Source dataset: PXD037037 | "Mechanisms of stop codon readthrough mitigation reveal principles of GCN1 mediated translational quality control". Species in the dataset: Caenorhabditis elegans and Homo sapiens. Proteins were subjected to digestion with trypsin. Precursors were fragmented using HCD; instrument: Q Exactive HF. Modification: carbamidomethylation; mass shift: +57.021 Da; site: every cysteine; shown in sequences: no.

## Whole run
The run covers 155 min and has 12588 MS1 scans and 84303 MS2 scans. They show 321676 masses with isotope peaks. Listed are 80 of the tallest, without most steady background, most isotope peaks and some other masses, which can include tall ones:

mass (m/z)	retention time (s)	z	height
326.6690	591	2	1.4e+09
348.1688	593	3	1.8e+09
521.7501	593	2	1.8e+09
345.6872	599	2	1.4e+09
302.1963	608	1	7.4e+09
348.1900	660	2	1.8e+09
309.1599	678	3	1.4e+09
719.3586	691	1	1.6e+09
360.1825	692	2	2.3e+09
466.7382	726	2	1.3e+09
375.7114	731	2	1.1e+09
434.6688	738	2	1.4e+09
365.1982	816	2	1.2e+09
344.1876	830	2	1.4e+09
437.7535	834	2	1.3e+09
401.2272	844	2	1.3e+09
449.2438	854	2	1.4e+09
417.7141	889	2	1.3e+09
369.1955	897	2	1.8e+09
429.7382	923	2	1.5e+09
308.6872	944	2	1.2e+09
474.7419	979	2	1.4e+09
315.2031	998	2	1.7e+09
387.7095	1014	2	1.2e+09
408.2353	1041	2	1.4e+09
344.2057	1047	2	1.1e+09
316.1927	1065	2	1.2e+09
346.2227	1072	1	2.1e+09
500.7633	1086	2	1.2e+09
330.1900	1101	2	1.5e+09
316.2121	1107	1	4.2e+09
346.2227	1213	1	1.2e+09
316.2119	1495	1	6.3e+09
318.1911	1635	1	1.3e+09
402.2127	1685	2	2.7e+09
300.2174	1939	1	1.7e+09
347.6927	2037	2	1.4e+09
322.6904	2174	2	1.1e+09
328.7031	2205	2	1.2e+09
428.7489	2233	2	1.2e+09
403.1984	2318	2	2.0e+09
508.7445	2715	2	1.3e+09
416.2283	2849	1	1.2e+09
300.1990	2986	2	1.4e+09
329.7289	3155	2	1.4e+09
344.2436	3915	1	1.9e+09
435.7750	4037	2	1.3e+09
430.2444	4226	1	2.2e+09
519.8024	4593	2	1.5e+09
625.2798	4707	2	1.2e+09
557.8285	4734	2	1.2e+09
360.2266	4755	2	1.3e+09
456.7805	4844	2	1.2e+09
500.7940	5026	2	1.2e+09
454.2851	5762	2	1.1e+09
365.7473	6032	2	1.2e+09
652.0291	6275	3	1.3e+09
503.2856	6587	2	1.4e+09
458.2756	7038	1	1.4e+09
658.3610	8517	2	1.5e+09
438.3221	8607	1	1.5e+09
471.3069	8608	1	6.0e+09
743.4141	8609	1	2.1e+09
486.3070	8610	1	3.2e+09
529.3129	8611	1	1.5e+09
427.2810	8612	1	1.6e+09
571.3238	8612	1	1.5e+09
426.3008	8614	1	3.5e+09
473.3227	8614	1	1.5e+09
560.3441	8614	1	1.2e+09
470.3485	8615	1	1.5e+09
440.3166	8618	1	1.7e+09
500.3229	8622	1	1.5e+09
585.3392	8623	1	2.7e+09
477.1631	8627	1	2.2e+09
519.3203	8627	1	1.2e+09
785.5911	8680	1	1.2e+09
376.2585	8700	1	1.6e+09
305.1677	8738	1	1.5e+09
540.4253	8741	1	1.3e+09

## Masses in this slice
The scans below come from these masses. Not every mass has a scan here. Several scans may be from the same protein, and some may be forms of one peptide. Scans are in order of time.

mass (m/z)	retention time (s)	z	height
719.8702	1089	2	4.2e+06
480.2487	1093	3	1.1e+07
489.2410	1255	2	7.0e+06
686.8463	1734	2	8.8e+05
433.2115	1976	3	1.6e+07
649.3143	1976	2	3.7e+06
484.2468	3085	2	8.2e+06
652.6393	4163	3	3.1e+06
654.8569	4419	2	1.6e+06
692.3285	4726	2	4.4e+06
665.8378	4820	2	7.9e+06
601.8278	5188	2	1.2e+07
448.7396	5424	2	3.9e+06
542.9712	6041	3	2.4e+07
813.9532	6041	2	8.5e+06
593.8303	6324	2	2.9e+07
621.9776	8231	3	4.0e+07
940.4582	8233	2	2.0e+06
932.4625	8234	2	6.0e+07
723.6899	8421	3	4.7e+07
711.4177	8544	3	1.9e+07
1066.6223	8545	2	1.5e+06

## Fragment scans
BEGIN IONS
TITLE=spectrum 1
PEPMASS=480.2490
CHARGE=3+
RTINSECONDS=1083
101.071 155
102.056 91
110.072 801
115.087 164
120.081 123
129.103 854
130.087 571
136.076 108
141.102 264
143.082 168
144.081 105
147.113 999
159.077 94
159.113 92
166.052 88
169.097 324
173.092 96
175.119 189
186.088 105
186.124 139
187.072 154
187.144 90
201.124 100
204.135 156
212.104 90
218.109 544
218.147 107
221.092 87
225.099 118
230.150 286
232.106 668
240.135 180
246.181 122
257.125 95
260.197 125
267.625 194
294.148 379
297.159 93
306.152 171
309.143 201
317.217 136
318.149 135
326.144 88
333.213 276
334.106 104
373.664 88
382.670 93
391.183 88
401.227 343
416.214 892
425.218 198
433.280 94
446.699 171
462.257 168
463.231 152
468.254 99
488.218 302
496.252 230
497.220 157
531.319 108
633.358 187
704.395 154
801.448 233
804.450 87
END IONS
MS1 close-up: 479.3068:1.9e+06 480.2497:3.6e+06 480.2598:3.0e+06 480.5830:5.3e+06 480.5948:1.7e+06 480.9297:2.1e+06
Matches:
- HSTHATEQTISVK | 99%
Fragment assignments:
101.071 imm. Q
102.056 imm. E
110.072 imm. H
129.103 y1-H2O
130.087 y1-NH3
147.113 y1
225.099 b2
232.106 b4 2+
246.181 y2
267.625 b5 2+
309.143 b6-H2O 2+
318.149 b6 2+
326.144 b3
333.213 y3
373.664 b7-H2O 2+
382.670 b7 2+
446.699 b8 2+
488.218 b9-H2O 2+
497.220 b9 2+
804.450 y7

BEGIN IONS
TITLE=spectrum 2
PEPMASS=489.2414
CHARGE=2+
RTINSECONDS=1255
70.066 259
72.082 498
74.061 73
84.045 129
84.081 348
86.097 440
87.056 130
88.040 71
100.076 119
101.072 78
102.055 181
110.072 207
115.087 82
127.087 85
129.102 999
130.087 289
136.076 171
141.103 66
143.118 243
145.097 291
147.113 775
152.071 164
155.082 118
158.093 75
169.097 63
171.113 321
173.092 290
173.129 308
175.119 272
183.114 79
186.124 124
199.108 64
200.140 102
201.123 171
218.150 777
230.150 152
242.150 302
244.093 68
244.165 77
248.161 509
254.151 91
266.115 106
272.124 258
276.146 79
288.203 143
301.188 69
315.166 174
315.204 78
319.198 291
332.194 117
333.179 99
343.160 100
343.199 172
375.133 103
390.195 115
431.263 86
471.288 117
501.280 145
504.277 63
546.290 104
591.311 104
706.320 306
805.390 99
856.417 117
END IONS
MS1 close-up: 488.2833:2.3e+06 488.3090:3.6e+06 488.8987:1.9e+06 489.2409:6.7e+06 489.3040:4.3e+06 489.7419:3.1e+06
Matches:
- ATVCDVNAK | 99%
Fragment assignments:
72.082 imm. V
74.061 imm. T
84.081 imm. K-NH3
87.056 imm. N
88.040 imm. D
129.102 y1-H2O
130.087 y1-NH3
145.097 a2
147.113 y1
155.082 b2-H2O
173.092 b2
200.140 y2-H2O
201.123 y2-NH3
218.150 y2
244.165 a3
254.151 b3-H2O
315.166 y3-NH3
332.194 y3
375.133 int(VCD)
431.263 y4
546.290 y5
706.320 y6
805.390 y7

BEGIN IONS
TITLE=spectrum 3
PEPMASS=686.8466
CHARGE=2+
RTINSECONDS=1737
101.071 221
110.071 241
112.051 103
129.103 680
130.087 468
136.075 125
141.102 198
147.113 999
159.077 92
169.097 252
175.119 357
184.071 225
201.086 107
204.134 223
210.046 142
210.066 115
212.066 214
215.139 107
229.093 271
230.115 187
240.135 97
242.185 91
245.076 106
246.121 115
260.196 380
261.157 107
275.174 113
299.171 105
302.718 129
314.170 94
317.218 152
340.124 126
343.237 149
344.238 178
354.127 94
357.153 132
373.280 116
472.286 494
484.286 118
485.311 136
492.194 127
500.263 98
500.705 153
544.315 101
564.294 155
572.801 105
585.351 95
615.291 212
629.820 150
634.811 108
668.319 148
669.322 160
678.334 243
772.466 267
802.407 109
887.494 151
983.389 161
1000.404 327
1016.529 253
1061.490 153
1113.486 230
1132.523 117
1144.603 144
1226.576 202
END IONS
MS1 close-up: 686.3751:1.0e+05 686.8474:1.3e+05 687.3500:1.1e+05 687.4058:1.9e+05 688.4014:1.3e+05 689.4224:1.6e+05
Matches:
- NNQEDQRDILK | 99%
Fragment assignments:
101.071 imm. Q
129.103 y1-H2O
130.087 y1-NH3
147.113 y1
212.066 b2-NH3
229.093 b2
242.185 y2-H2O
245.076 int(ED)
260.196 y2
340.124 b3-NH3
357.153 b3
373.280 y3
492.194 b8-NH3 2+
500.263 y8-NH3 2+
500.705 b8 2+
564.294 y9-NH3 2+
572.801 y9 2+
629.820 y10 2+
678.334 p-NH3 2+
772.466 y6
887.494 y7
983.389 b8-NH3
1000.404 b8
1016.529 y8
1113.486 b9
1144.603 y9
1226.576 b10

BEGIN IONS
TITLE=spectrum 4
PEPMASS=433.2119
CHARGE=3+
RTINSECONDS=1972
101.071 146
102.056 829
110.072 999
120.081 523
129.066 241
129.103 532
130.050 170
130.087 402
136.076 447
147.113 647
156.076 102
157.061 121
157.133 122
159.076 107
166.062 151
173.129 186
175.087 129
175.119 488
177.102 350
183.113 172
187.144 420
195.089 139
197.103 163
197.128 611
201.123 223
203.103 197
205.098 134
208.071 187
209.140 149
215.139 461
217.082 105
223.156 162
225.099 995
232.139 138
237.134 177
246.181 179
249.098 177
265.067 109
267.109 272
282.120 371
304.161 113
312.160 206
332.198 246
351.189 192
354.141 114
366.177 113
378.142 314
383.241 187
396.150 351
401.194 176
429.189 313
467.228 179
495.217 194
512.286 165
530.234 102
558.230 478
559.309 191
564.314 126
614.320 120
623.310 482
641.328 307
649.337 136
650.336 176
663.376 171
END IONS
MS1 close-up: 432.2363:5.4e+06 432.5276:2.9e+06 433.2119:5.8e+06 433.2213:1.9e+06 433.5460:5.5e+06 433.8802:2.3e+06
Matches:
- SHGFEVEEHVK | 99%
Fragment assignments:
102.056 imm. E
110.072 imm. H
120.081 imm. F
129.103 y1-H2O
130.087 y1-NH3
147.113 y1
197.103 a2
225.099 b2
246.181 y2
282.120 b3
312.160 y5-H2O 2+
366.177 int(EHV)
378.142 int(EEH-H2O)
383.241 y3
396.150 int(EEH)
401.194 a4
429.189 b4
495.217 int(VEEH)
512.286 y4
530.234 a5
558.230 b5
623.310 y5-H2O
641.328 y5

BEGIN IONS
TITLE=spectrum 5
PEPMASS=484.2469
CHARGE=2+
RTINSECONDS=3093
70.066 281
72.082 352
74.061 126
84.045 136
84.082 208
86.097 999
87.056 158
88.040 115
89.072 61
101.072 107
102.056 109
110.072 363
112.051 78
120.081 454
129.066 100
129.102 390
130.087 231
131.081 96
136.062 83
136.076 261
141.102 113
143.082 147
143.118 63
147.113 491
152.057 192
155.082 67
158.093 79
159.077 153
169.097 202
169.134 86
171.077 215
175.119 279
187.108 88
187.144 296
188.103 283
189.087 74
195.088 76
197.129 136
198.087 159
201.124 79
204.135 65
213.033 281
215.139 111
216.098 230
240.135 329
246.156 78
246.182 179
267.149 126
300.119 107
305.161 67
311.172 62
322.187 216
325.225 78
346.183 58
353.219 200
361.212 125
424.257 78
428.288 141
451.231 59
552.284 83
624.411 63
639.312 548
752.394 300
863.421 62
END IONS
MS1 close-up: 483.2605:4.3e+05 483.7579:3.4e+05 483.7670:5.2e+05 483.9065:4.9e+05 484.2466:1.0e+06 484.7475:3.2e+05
Matches:
- NTLSTEFR | 99%
Fragment assignments:
74.061 imm. T
84.045 imm. E-H2O
86.097 imm. L/I
87.056 a1
102.056 imm. E
120.081 imm. F
158.093 y1-NH3
175.119 y1
188.103 a2
198.087 b2-H2O
216.098 b2
305.161 y2-NH3
311.172 b3-H2O
322.187 y2
451.231 y3
552.284 y4
639.312 y5
752.394 y6

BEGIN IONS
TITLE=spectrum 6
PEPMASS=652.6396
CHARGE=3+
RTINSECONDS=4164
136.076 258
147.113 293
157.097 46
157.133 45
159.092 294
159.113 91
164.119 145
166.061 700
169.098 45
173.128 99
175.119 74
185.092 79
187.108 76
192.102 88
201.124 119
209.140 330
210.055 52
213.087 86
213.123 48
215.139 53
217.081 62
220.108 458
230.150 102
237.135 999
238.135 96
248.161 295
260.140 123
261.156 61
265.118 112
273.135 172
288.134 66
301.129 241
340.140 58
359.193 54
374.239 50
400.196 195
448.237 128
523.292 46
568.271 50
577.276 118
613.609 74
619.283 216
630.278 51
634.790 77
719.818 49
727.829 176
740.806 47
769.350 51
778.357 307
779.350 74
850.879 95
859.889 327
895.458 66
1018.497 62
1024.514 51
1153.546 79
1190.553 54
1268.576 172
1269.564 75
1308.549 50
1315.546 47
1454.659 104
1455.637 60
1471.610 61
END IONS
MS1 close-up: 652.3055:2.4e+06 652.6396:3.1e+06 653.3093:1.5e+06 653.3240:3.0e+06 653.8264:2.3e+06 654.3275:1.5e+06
Matches:
- VHYTWDEESREFQTK at M+1 | 99%
Fragment assignments:
136.076 imm. Y
147.113 y1
159.092 imm. W
209.140 a2
217.081 int(ES)
230.150 y2-H2O
237.135 b2
248.161 y2
260.140 int(TW-CO)
265.118 int(YT)
273.135 int(HY-CO)
288.134 int(TW)
301.129 int(HY)
359.193 y3-NH3
400.196 b3
448.237 y7 2+
523.292 y4
568.271 y9-H2O 2+
577.276 y9 2+
619.283 y14 3+
634.790 y10 2+
727.829 y11 2+
769.350 y12-H2O 2+
778.357 y12 2+
850.879 y13-H2O 2+
859.889 y13 2+
895.458 y7
1024.514 y8
1153.546 y9
1268.576 y10
1454.659 y11

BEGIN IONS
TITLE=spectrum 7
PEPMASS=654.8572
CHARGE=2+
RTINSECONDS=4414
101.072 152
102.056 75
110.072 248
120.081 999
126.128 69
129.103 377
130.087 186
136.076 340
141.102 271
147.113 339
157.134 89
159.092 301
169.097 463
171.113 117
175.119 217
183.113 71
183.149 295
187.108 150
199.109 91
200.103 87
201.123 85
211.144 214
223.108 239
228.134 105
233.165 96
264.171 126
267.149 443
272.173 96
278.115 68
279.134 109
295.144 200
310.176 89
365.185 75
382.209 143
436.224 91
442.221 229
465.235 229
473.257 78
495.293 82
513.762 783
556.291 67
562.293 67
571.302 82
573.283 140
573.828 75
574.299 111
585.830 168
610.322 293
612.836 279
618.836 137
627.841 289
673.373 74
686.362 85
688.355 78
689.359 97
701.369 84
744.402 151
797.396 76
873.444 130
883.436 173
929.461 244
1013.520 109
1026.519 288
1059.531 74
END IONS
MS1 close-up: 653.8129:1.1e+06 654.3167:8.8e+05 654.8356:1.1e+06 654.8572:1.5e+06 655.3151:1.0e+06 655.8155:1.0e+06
Matches:
- APLPPMANAAQAR at M+1 | 90%
Fragment assignments:
101.072 imm. Q
141.102 a2
169.097 b2
175.119 y1
264.171 b3-H2O
465.235 y9 2+
513.762 y10 2+
610.322 y12-NH3 2+
618.836 y12 2+
701.369 y7
929.461 y9
1026.519 y10

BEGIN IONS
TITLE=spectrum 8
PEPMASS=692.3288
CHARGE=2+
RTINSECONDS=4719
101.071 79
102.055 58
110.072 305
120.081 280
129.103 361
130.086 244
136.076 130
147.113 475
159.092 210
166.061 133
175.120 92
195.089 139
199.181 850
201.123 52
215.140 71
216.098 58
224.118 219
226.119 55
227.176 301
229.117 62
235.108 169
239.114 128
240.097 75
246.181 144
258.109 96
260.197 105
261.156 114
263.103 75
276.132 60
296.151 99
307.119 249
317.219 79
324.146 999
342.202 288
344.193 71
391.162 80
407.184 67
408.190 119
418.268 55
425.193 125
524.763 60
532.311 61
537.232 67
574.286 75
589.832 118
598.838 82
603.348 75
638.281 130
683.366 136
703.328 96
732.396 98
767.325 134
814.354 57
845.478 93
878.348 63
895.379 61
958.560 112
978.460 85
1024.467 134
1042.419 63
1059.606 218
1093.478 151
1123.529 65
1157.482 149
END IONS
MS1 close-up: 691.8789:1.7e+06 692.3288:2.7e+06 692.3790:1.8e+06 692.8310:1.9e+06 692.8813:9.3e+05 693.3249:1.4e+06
Matches:
- LLDFQETEM[Oxidation]NK | 99%
Fragment assignments:
101.071 imm. Q
102.055 imm. E
120.081 imm. F
129.103 y1-H2O
130.086 y1-NH3
147.113 y1
199.181 a2
227.176 b2
261.156 y2
342.202 b3
344.193 y3-CH4SO
391.162 y3-NH3
408.190 y3
537.232 y4
574.286 y5-CH4SO
638.281 y5
703.328 y6-CH4SO
767.325 y6
878.348 y7-NH3
895.379 y7
1093.478 y9-CH4SO
1157.482 y9
Further peaks fit a co-eluting peptide: WHTLIEANTAVK, 2+, precursor 691.88. Ions: y2 246.181, y3 317.219, b2 324.146, y4 418.268, b3 425.193, y5 532.311, y6 603.348, y8 845.478, y9 958.560, y10 1059.606

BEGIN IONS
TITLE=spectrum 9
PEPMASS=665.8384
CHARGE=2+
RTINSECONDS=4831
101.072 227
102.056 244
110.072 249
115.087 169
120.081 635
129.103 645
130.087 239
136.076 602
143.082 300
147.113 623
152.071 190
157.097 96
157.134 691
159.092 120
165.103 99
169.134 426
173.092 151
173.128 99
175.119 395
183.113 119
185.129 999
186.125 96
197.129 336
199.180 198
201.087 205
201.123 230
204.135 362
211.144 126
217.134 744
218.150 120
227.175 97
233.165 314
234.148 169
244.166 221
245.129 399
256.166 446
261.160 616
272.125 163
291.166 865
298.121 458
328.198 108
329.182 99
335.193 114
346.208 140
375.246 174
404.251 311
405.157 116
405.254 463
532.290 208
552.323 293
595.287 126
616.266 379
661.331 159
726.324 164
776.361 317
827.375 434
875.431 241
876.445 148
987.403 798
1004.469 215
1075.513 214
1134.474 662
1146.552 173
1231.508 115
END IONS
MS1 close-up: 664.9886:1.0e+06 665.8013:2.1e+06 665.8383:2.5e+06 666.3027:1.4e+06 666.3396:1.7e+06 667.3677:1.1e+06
Matches:
- LAAAEVDEWQAK | 99%
Fragment assignments:
101.072 imm. Q
102.056 imm. E
129.103 y1-H2O
130.087 y1-NH3
147.113 y1
157.134 a2
159.092 imm. W
185.129 b2
201.123 y2-NH3
218.150 y2
256.166 b3
272.125 int(AAE)
328.198 y3-H2O
329.182 y3-NH3
346.208 y3
532.290 y4
661.331 y5
776.361 y6
875.431 y7
1004.469 y8
1075.513 y9
1146.552 y10
Further peaks fit a co-eluting peptide: VPFCTMQYER, 2+, precursor 665.80. Ions: y1 175.119, b2 197.129, y4 595.287, y5 726.324, y6 827.375, y7 987.403, y8 1134.474

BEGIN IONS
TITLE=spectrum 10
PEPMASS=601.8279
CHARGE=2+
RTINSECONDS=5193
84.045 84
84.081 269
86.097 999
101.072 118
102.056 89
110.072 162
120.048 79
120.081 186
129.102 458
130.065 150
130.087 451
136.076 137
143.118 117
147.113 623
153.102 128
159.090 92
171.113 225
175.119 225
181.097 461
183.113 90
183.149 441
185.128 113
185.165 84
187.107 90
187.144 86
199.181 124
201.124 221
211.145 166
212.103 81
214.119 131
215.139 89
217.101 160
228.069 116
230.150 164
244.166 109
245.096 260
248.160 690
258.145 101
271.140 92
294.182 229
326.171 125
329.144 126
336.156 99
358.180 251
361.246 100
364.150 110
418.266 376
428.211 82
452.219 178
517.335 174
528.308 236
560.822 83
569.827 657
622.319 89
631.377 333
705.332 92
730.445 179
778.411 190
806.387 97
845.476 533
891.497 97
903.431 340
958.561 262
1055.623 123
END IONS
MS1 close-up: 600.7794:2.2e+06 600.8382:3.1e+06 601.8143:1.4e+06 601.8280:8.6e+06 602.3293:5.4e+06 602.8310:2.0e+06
Matches:
- M[Oxidation]PIDVNVGITK | 99%
Fragment assignments:
84.081 imm. K-NH3
86.097 imm. L/I
120.048 a1
129.102 y1-H2O
130.087 y1-NH3
143.118 int(GI-CO)
147.113 y1
171.113 int(GI)
181.097 b2-CH4SO
183.149 int(PI-CO)
187.144 int(IT-CO)
211.145 int(PI)
214.119 int(VN)
215.139 int(IT)
217.101 a2
230.150 y2-H2O
245.096 b2
248.160 y2
271.140 int(NVG)
294.182 b3-CH4SO
326.171 int(PID)
329.144 int(DVN)
358.180 b3
361.246 y3
418.266 y4
428.211 int(DVNV)
517.335 y5
528.308 y10 2+
569.827 p-CH4SO 2+
622.319 b6-CH4SO
631.377 y6
730.445 y7
778.411 b8-CH4SO
845.476 y8
891.497 b9-CH4SO
958.561 y9
1055.623 y10

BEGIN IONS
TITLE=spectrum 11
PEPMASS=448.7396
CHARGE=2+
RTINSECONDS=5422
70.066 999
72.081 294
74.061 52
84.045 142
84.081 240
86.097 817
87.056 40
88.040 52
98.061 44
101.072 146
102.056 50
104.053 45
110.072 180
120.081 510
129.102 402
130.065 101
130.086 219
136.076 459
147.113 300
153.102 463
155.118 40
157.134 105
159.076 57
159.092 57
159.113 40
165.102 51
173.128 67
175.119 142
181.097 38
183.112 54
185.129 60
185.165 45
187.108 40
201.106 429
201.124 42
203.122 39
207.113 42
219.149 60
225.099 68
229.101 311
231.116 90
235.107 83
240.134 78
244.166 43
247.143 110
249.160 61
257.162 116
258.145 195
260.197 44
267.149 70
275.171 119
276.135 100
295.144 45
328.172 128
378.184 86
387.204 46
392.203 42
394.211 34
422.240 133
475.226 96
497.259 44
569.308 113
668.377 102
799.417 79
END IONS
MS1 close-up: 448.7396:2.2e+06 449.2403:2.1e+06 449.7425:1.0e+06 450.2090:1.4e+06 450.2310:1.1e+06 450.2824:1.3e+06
Matches:
- PMVFFQK | 99%
Fragment assignments:
70.066 imm. P
72.081 imm. V
84.045 imm. Q-NH3
84.081 imm. K-NH3
101.072 imm. Q
104.053 imm. M
120.081 imm. F
129.102 y1-H2O
130.086 y1-NH3
147.113 y1
201.106 a2
203.122 int(MV-CO)
219.149 int(VF-CO)
229.101 b2
231.116 int(MV)
247.143 int(VF)
257.162 y2-H2O
258.145 y2-NH3
267.149 int(FF-CO)
275.171 y2
276.135 int(FQ)
295.144 int(FF)
328.172 b3
378.184 int(MVF)
394.211 int(VFF)
422.240 y3
569.308 y4
668.377 y5
799.417 y6

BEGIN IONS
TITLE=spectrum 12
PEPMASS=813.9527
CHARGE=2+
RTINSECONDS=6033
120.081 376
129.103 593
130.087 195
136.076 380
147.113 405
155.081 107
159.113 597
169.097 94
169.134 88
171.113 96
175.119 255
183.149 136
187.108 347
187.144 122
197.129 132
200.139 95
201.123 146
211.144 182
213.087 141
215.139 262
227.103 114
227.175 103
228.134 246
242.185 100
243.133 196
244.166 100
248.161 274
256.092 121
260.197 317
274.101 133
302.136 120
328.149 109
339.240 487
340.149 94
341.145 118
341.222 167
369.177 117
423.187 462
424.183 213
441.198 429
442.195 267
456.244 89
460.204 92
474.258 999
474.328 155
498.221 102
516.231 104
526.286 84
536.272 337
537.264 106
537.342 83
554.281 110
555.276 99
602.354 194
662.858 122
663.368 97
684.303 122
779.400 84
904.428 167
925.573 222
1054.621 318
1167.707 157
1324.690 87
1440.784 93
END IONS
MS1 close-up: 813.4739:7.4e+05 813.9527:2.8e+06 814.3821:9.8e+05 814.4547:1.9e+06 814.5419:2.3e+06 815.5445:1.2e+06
Matches:
- SVDGTIELPLKPETK | 99%
Fragment assignments:
129.103 y1-H2O
130.087 y1-NH3
147.113 y1
159.113 a2
169.097 b2-H2O
187.108 b2
248.161 y2
302.136 b3
328.149 int(PET)
339.240 int(PLK)
341.145 b4-H2O
442.195 b5-H2O
456.244 y4-H2O
460.204 b5
474.258 y4
555.276 b6-H2O
602.354 y5
925.573 y8
1054.621 y9
1167.707 y10
1440.784 y13

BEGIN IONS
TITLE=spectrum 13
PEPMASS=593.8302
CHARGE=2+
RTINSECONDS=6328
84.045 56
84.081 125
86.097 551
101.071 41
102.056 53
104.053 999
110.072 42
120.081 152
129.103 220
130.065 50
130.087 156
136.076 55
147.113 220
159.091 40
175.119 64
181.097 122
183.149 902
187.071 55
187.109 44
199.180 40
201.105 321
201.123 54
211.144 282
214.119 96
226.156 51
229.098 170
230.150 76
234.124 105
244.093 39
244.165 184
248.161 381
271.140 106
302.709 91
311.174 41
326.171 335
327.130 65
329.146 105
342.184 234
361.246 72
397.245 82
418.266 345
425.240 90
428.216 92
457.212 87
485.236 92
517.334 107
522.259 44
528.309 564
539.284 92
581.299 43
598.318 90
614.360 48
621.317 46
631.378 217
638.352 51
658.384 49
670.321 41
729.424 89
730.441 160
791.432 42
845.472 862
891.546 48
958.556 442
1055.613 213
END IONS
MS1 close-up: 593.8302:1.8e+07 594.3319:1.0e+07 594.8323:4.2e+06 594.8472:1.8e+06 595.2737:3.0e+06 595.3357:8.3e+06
Compared with scan 10, the neutral mass is about 16.00 Da lighter. Recurring here: scan 10's y4, y5, y6, y7, y8, y9, y10 and y10 2+. Shifted by that mass: scan 10's b2 to 229.098, b3 to 342.184.
Matches:
- MPIDVNVGITK | 99%
Fragment assignments:
84.081 imm. K-NH3
86.097 imm. L/I
104.053 imm. M
129.103 y1-H2O
130.087 y1-NH3
147.113 y1
183.149 int(PI-CO)
201.105 a2
211.144 int(PI)
214.119 int(VN)
229.098 b2
230.150 y2-H2O
248.161 y2
271.140 int(NVG)
326.171 int(PID)
329.146 int(DVN)
342.184 b3
361.246 y3
418.266 y4
425.240 int(PIDV)
428.216 int(DVNV)
457.212 b4
517.334 y5
528.309 y10 2+
539.284 int(PIDVN)
631.378 y6
638.352 int(PIDVNV)
670.321 b6
730.441 y7
845.472 y8
958.556 y9
1055.613 y10

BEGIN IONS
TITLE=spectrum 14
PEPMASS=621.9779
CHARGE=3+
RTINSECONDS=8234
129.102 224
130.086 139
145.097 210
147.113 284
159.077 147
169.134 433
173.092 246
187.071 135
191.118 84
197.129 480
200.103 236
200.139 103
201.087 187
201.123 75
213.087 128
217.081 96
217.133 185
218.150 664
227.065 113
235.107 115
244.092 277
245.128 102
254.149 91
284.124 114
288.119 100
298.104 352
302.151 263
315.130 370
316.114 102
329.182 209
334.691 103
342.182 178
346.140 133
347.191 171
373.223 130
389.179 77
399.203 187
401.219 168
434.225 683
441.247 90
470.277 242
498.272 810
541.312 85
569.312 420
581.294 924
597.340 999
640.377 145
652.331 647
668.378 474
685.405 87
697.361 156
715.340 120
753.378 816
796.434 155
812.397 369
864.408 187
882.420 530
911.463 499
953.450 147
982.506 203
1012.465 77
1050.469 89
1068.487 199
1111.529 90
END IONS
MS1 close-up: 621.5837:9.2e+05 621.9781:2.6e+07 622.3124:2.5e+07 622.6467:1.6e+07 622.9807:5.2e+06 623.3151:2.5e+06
Matches:
- VPPFGVAQDAETAFSEAK | 90%
- PVPFGVAQDAETAFSEAK | 5%
Fragment assignments (best match):
129.102 y1-H2O
130.086 y1-NH3
145.097 int(TA-CO)
147.113 y1
159.077 int(DA-CO)
169.134 a2
173.092 int(TA)
187.071 int(DA)
197.129 b2
200.103 int(AQ)
200.139 y2-H2O
201.087 int(AE)
201.123 y2-NH3
217.081 int(SE)
217.133 int(PF-CO)
218.150 y2
235.107 int(FS)
244.092 int(QD)
245.128 int(PF)
288.119 int(SEA)
298.104 int(DAE-H2O)
302.151 int(PFG)
315.130 int(AQD)
316.114 int(DAE)
329.182 y3-H2O
342.182 int(PPF)
347.191 y3
399.203 int(PPFG)
401.219 int(PFGV)
434.225 y4
441.247 b4
470.277 a5
498.272 b5
569.312 int(PPFGVA)
581.294 y5
597.340 b6
652.331 y6
668.378 b7
753.378 y7
796.434 b8
864.408 y8-H2O
882.420 y8
911.463 b9
953.450 y9
982.506 b10
1050.469 y10-H2O
1068.487 y10

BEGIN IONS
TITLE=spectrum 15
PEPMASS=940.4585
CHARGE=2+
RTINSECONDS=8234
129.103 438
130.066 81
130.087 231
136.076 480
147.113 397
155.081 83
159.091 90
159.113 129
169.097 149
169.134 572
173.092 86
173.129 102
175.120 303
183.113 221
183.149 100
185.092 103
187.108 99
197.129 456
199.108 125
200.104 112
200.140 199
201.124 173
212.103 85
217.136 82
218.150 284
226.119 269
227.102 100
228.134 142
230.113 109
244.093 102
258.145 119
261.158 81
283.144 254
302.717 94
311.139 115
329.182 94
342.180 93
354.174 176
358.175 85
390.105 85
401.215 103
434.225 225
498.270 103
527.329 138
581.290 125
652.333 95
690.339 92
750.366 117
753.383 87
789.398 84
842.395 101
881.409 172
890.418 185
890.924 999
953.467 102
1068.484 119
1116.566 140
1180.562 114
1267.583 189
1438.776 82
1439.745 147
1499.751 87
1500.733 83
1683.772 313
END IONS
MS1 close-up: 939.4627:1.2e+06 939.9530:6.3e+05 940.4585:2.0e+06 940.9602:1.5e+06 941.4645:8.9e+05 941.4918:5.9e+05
Relative to scan 14, the neutral mass is about 15.99 Da heavier. Recurring here: scan 14's y1, y2, y4, y5, y6, y7, y9 and y10.
Matches:
- VPP[Oxidation]FGVAQDAETAFSEAK | 55%
Fragment assignments:
129.103 y1-H2O
130.087 y1-NH3
147.113 y1
155.081 int(TA-H2O)
169.134 a2
173.092 int(TA)
197.129 b2
200.104 int(AQ)
200.140 y2-H2O
201.124 y2-NH3
218.150 y2
228.134 int(GVA)
244.093 int(QD)
329.182 y3-H2O
358.175 int(PP[Oxidation]F)
434.225 y4
581.290 y5
652.333 y6
753.383 y7
842.395 y16 2+
890.924 y17 2+
953.467 y9
1068.484 y10
1267.583 y12
1683.772 y16

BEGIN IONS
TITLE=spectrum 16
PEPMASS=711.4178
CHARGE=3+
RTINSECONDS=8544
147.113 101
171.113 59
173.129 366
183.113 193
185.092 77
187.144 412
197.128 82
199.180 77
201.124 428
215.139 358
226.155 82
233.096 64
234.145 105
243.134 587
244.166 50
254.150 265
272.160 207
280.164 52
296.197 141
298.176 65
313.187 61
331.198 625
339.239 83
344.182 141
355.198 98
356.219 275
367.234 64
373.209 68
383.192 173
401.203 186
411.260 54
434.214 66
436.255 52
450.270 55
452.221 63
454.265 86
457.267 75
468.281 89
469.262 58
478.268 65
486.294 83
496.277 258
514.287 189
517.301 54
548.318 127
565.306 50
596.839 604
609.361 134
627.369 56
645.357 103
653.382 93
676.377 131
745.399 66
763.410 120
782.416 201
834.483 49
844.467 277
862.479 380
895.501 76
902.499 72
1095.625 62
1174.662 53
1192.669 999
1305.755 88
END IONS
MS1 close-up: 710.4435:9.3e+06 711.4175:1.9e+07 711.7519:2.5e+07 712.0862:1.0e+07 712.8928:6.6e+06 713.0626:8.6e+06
Matches:
- VTIGTIELIPSLLHQSVPSK | 99%
Fragment assignments:
147.113 y1
171.113 int(IG)
173.129 a2
183.113 b2-H2O
185.092 int(PS)
187.144 int(TI-CO)
197.128 int(VP)
201.124 b2
215.139 int(TI)
234.145 y2
243.134 int(IE)
254.150 int(TIG-H2O)
272.160 int(TIG)
280.164 int(IPS-H2O)
296.197 b3-H2O
298.176 int(IPS)
313.187 y3-H2O
331.198 y3
344.182 int(TIE)
356.219 int(IEL)
373.209 int(TIGT)
401.203 int(GTIE)
411.260 int(LIPS)
454.265 b5-H2O
457.267 int(TIEL)
517.301 y5
548.318 y10 2+
596.839 y11 2+
645.357 y6
653.382 y12 2+
676.377 int(PSLLHQ)
782.416 y7
895.501 y8
1095.625 y10
1174.662 y11-H2O
1192.669 y11
1305.755 y12

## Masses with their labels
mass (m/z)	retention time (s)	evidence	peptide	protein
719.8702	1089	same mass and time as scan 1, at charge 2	HSTHATEQTISVK	Protein F37C4.5 (H2KZM0)
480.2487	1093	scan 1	HSTHATEQTISVK	Protein F37C4.5 (H2KZM0)
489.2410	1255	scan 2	ATVCDVNAK	Protein F37C4.5 (H2KZM0)
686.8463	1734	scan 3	NNQEDQRDILK	Protein F37C4.5 (H2KZM0)
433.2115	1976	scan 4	SHGFEVEEHVK	catp-8
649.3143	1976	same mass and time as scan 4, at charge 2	SHGFEVEEHVK	catp-8
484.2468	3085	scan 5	NTLSTEFR	Protein F37C4.5 (H2KZM0)
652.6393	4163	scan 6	VHYTWDEESREFQTK at M+1	catp-8
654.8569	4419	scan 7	APLPPMANAAQAR at M+1	catp-8
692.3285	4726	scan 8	LLDFQETEM[Oxidation]NK	Protein F37C4.5 (H2KZM0)
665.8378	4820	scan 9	LAAAEVDEWQAK	tac-1
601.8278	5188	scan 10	M[Oxidation]PIDVNVGITK	suca-1
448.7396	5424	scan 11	PMVFFQK	catp-8
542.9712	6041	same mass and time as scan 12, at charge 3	SVDGTIELPLKPETK	catp-8
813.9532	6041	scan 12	SVDGTIELPLKPETK	catp-8
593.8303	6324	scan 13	MPIDVNVGITK	suca-1
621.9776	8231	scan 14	VPPFGVAQDAETAFSEAK	suca-1
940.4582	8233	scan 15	VPP[Oxidation]FGVAQDAETAFSEAK (uncertain)	suca-1, if the peptide is right
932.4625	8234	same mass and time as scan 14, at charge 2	VPPFGVAQDAETAFSEAK	suca-1
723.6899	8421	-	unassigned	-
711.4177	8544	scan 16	VTIGTIELIPSLLHQSVPSK	Protein F37C4.5 (H2KZM0)
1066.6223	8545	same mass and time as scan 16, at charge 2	VTIGTIELIPSLLHQSVPSK	Protein F37C4.5 (H2KZM0)

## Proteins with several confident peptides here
- Scans 1, 2, 3, 5, 8 and 16: 6 peptides of Protein F37C4.5 (CELE_ZK1055.6, H2KZM0). These scans cover residues 63-71, 100-110, 150-160, 338-345, 361-380 and 456-468 of its 564 residues.
- Scans 4, 6, 7, 11 and 12: 5 peptides of Probable manganese-transporting ATPase catp-8 (catp-8, P90747). These scans cover residues 127-141, 148-165, 739-753 and 901-913 of its 1178 residues.
- Scans 10, 13 and 14: 2 peptides of Succinate--CoA ligase [ADP-forming] subunit beta, mitochondrial (suca-1, P53588). These scans cover residues 42-59 and 177-187 of its 435 residues. Scan 15 may belong here too.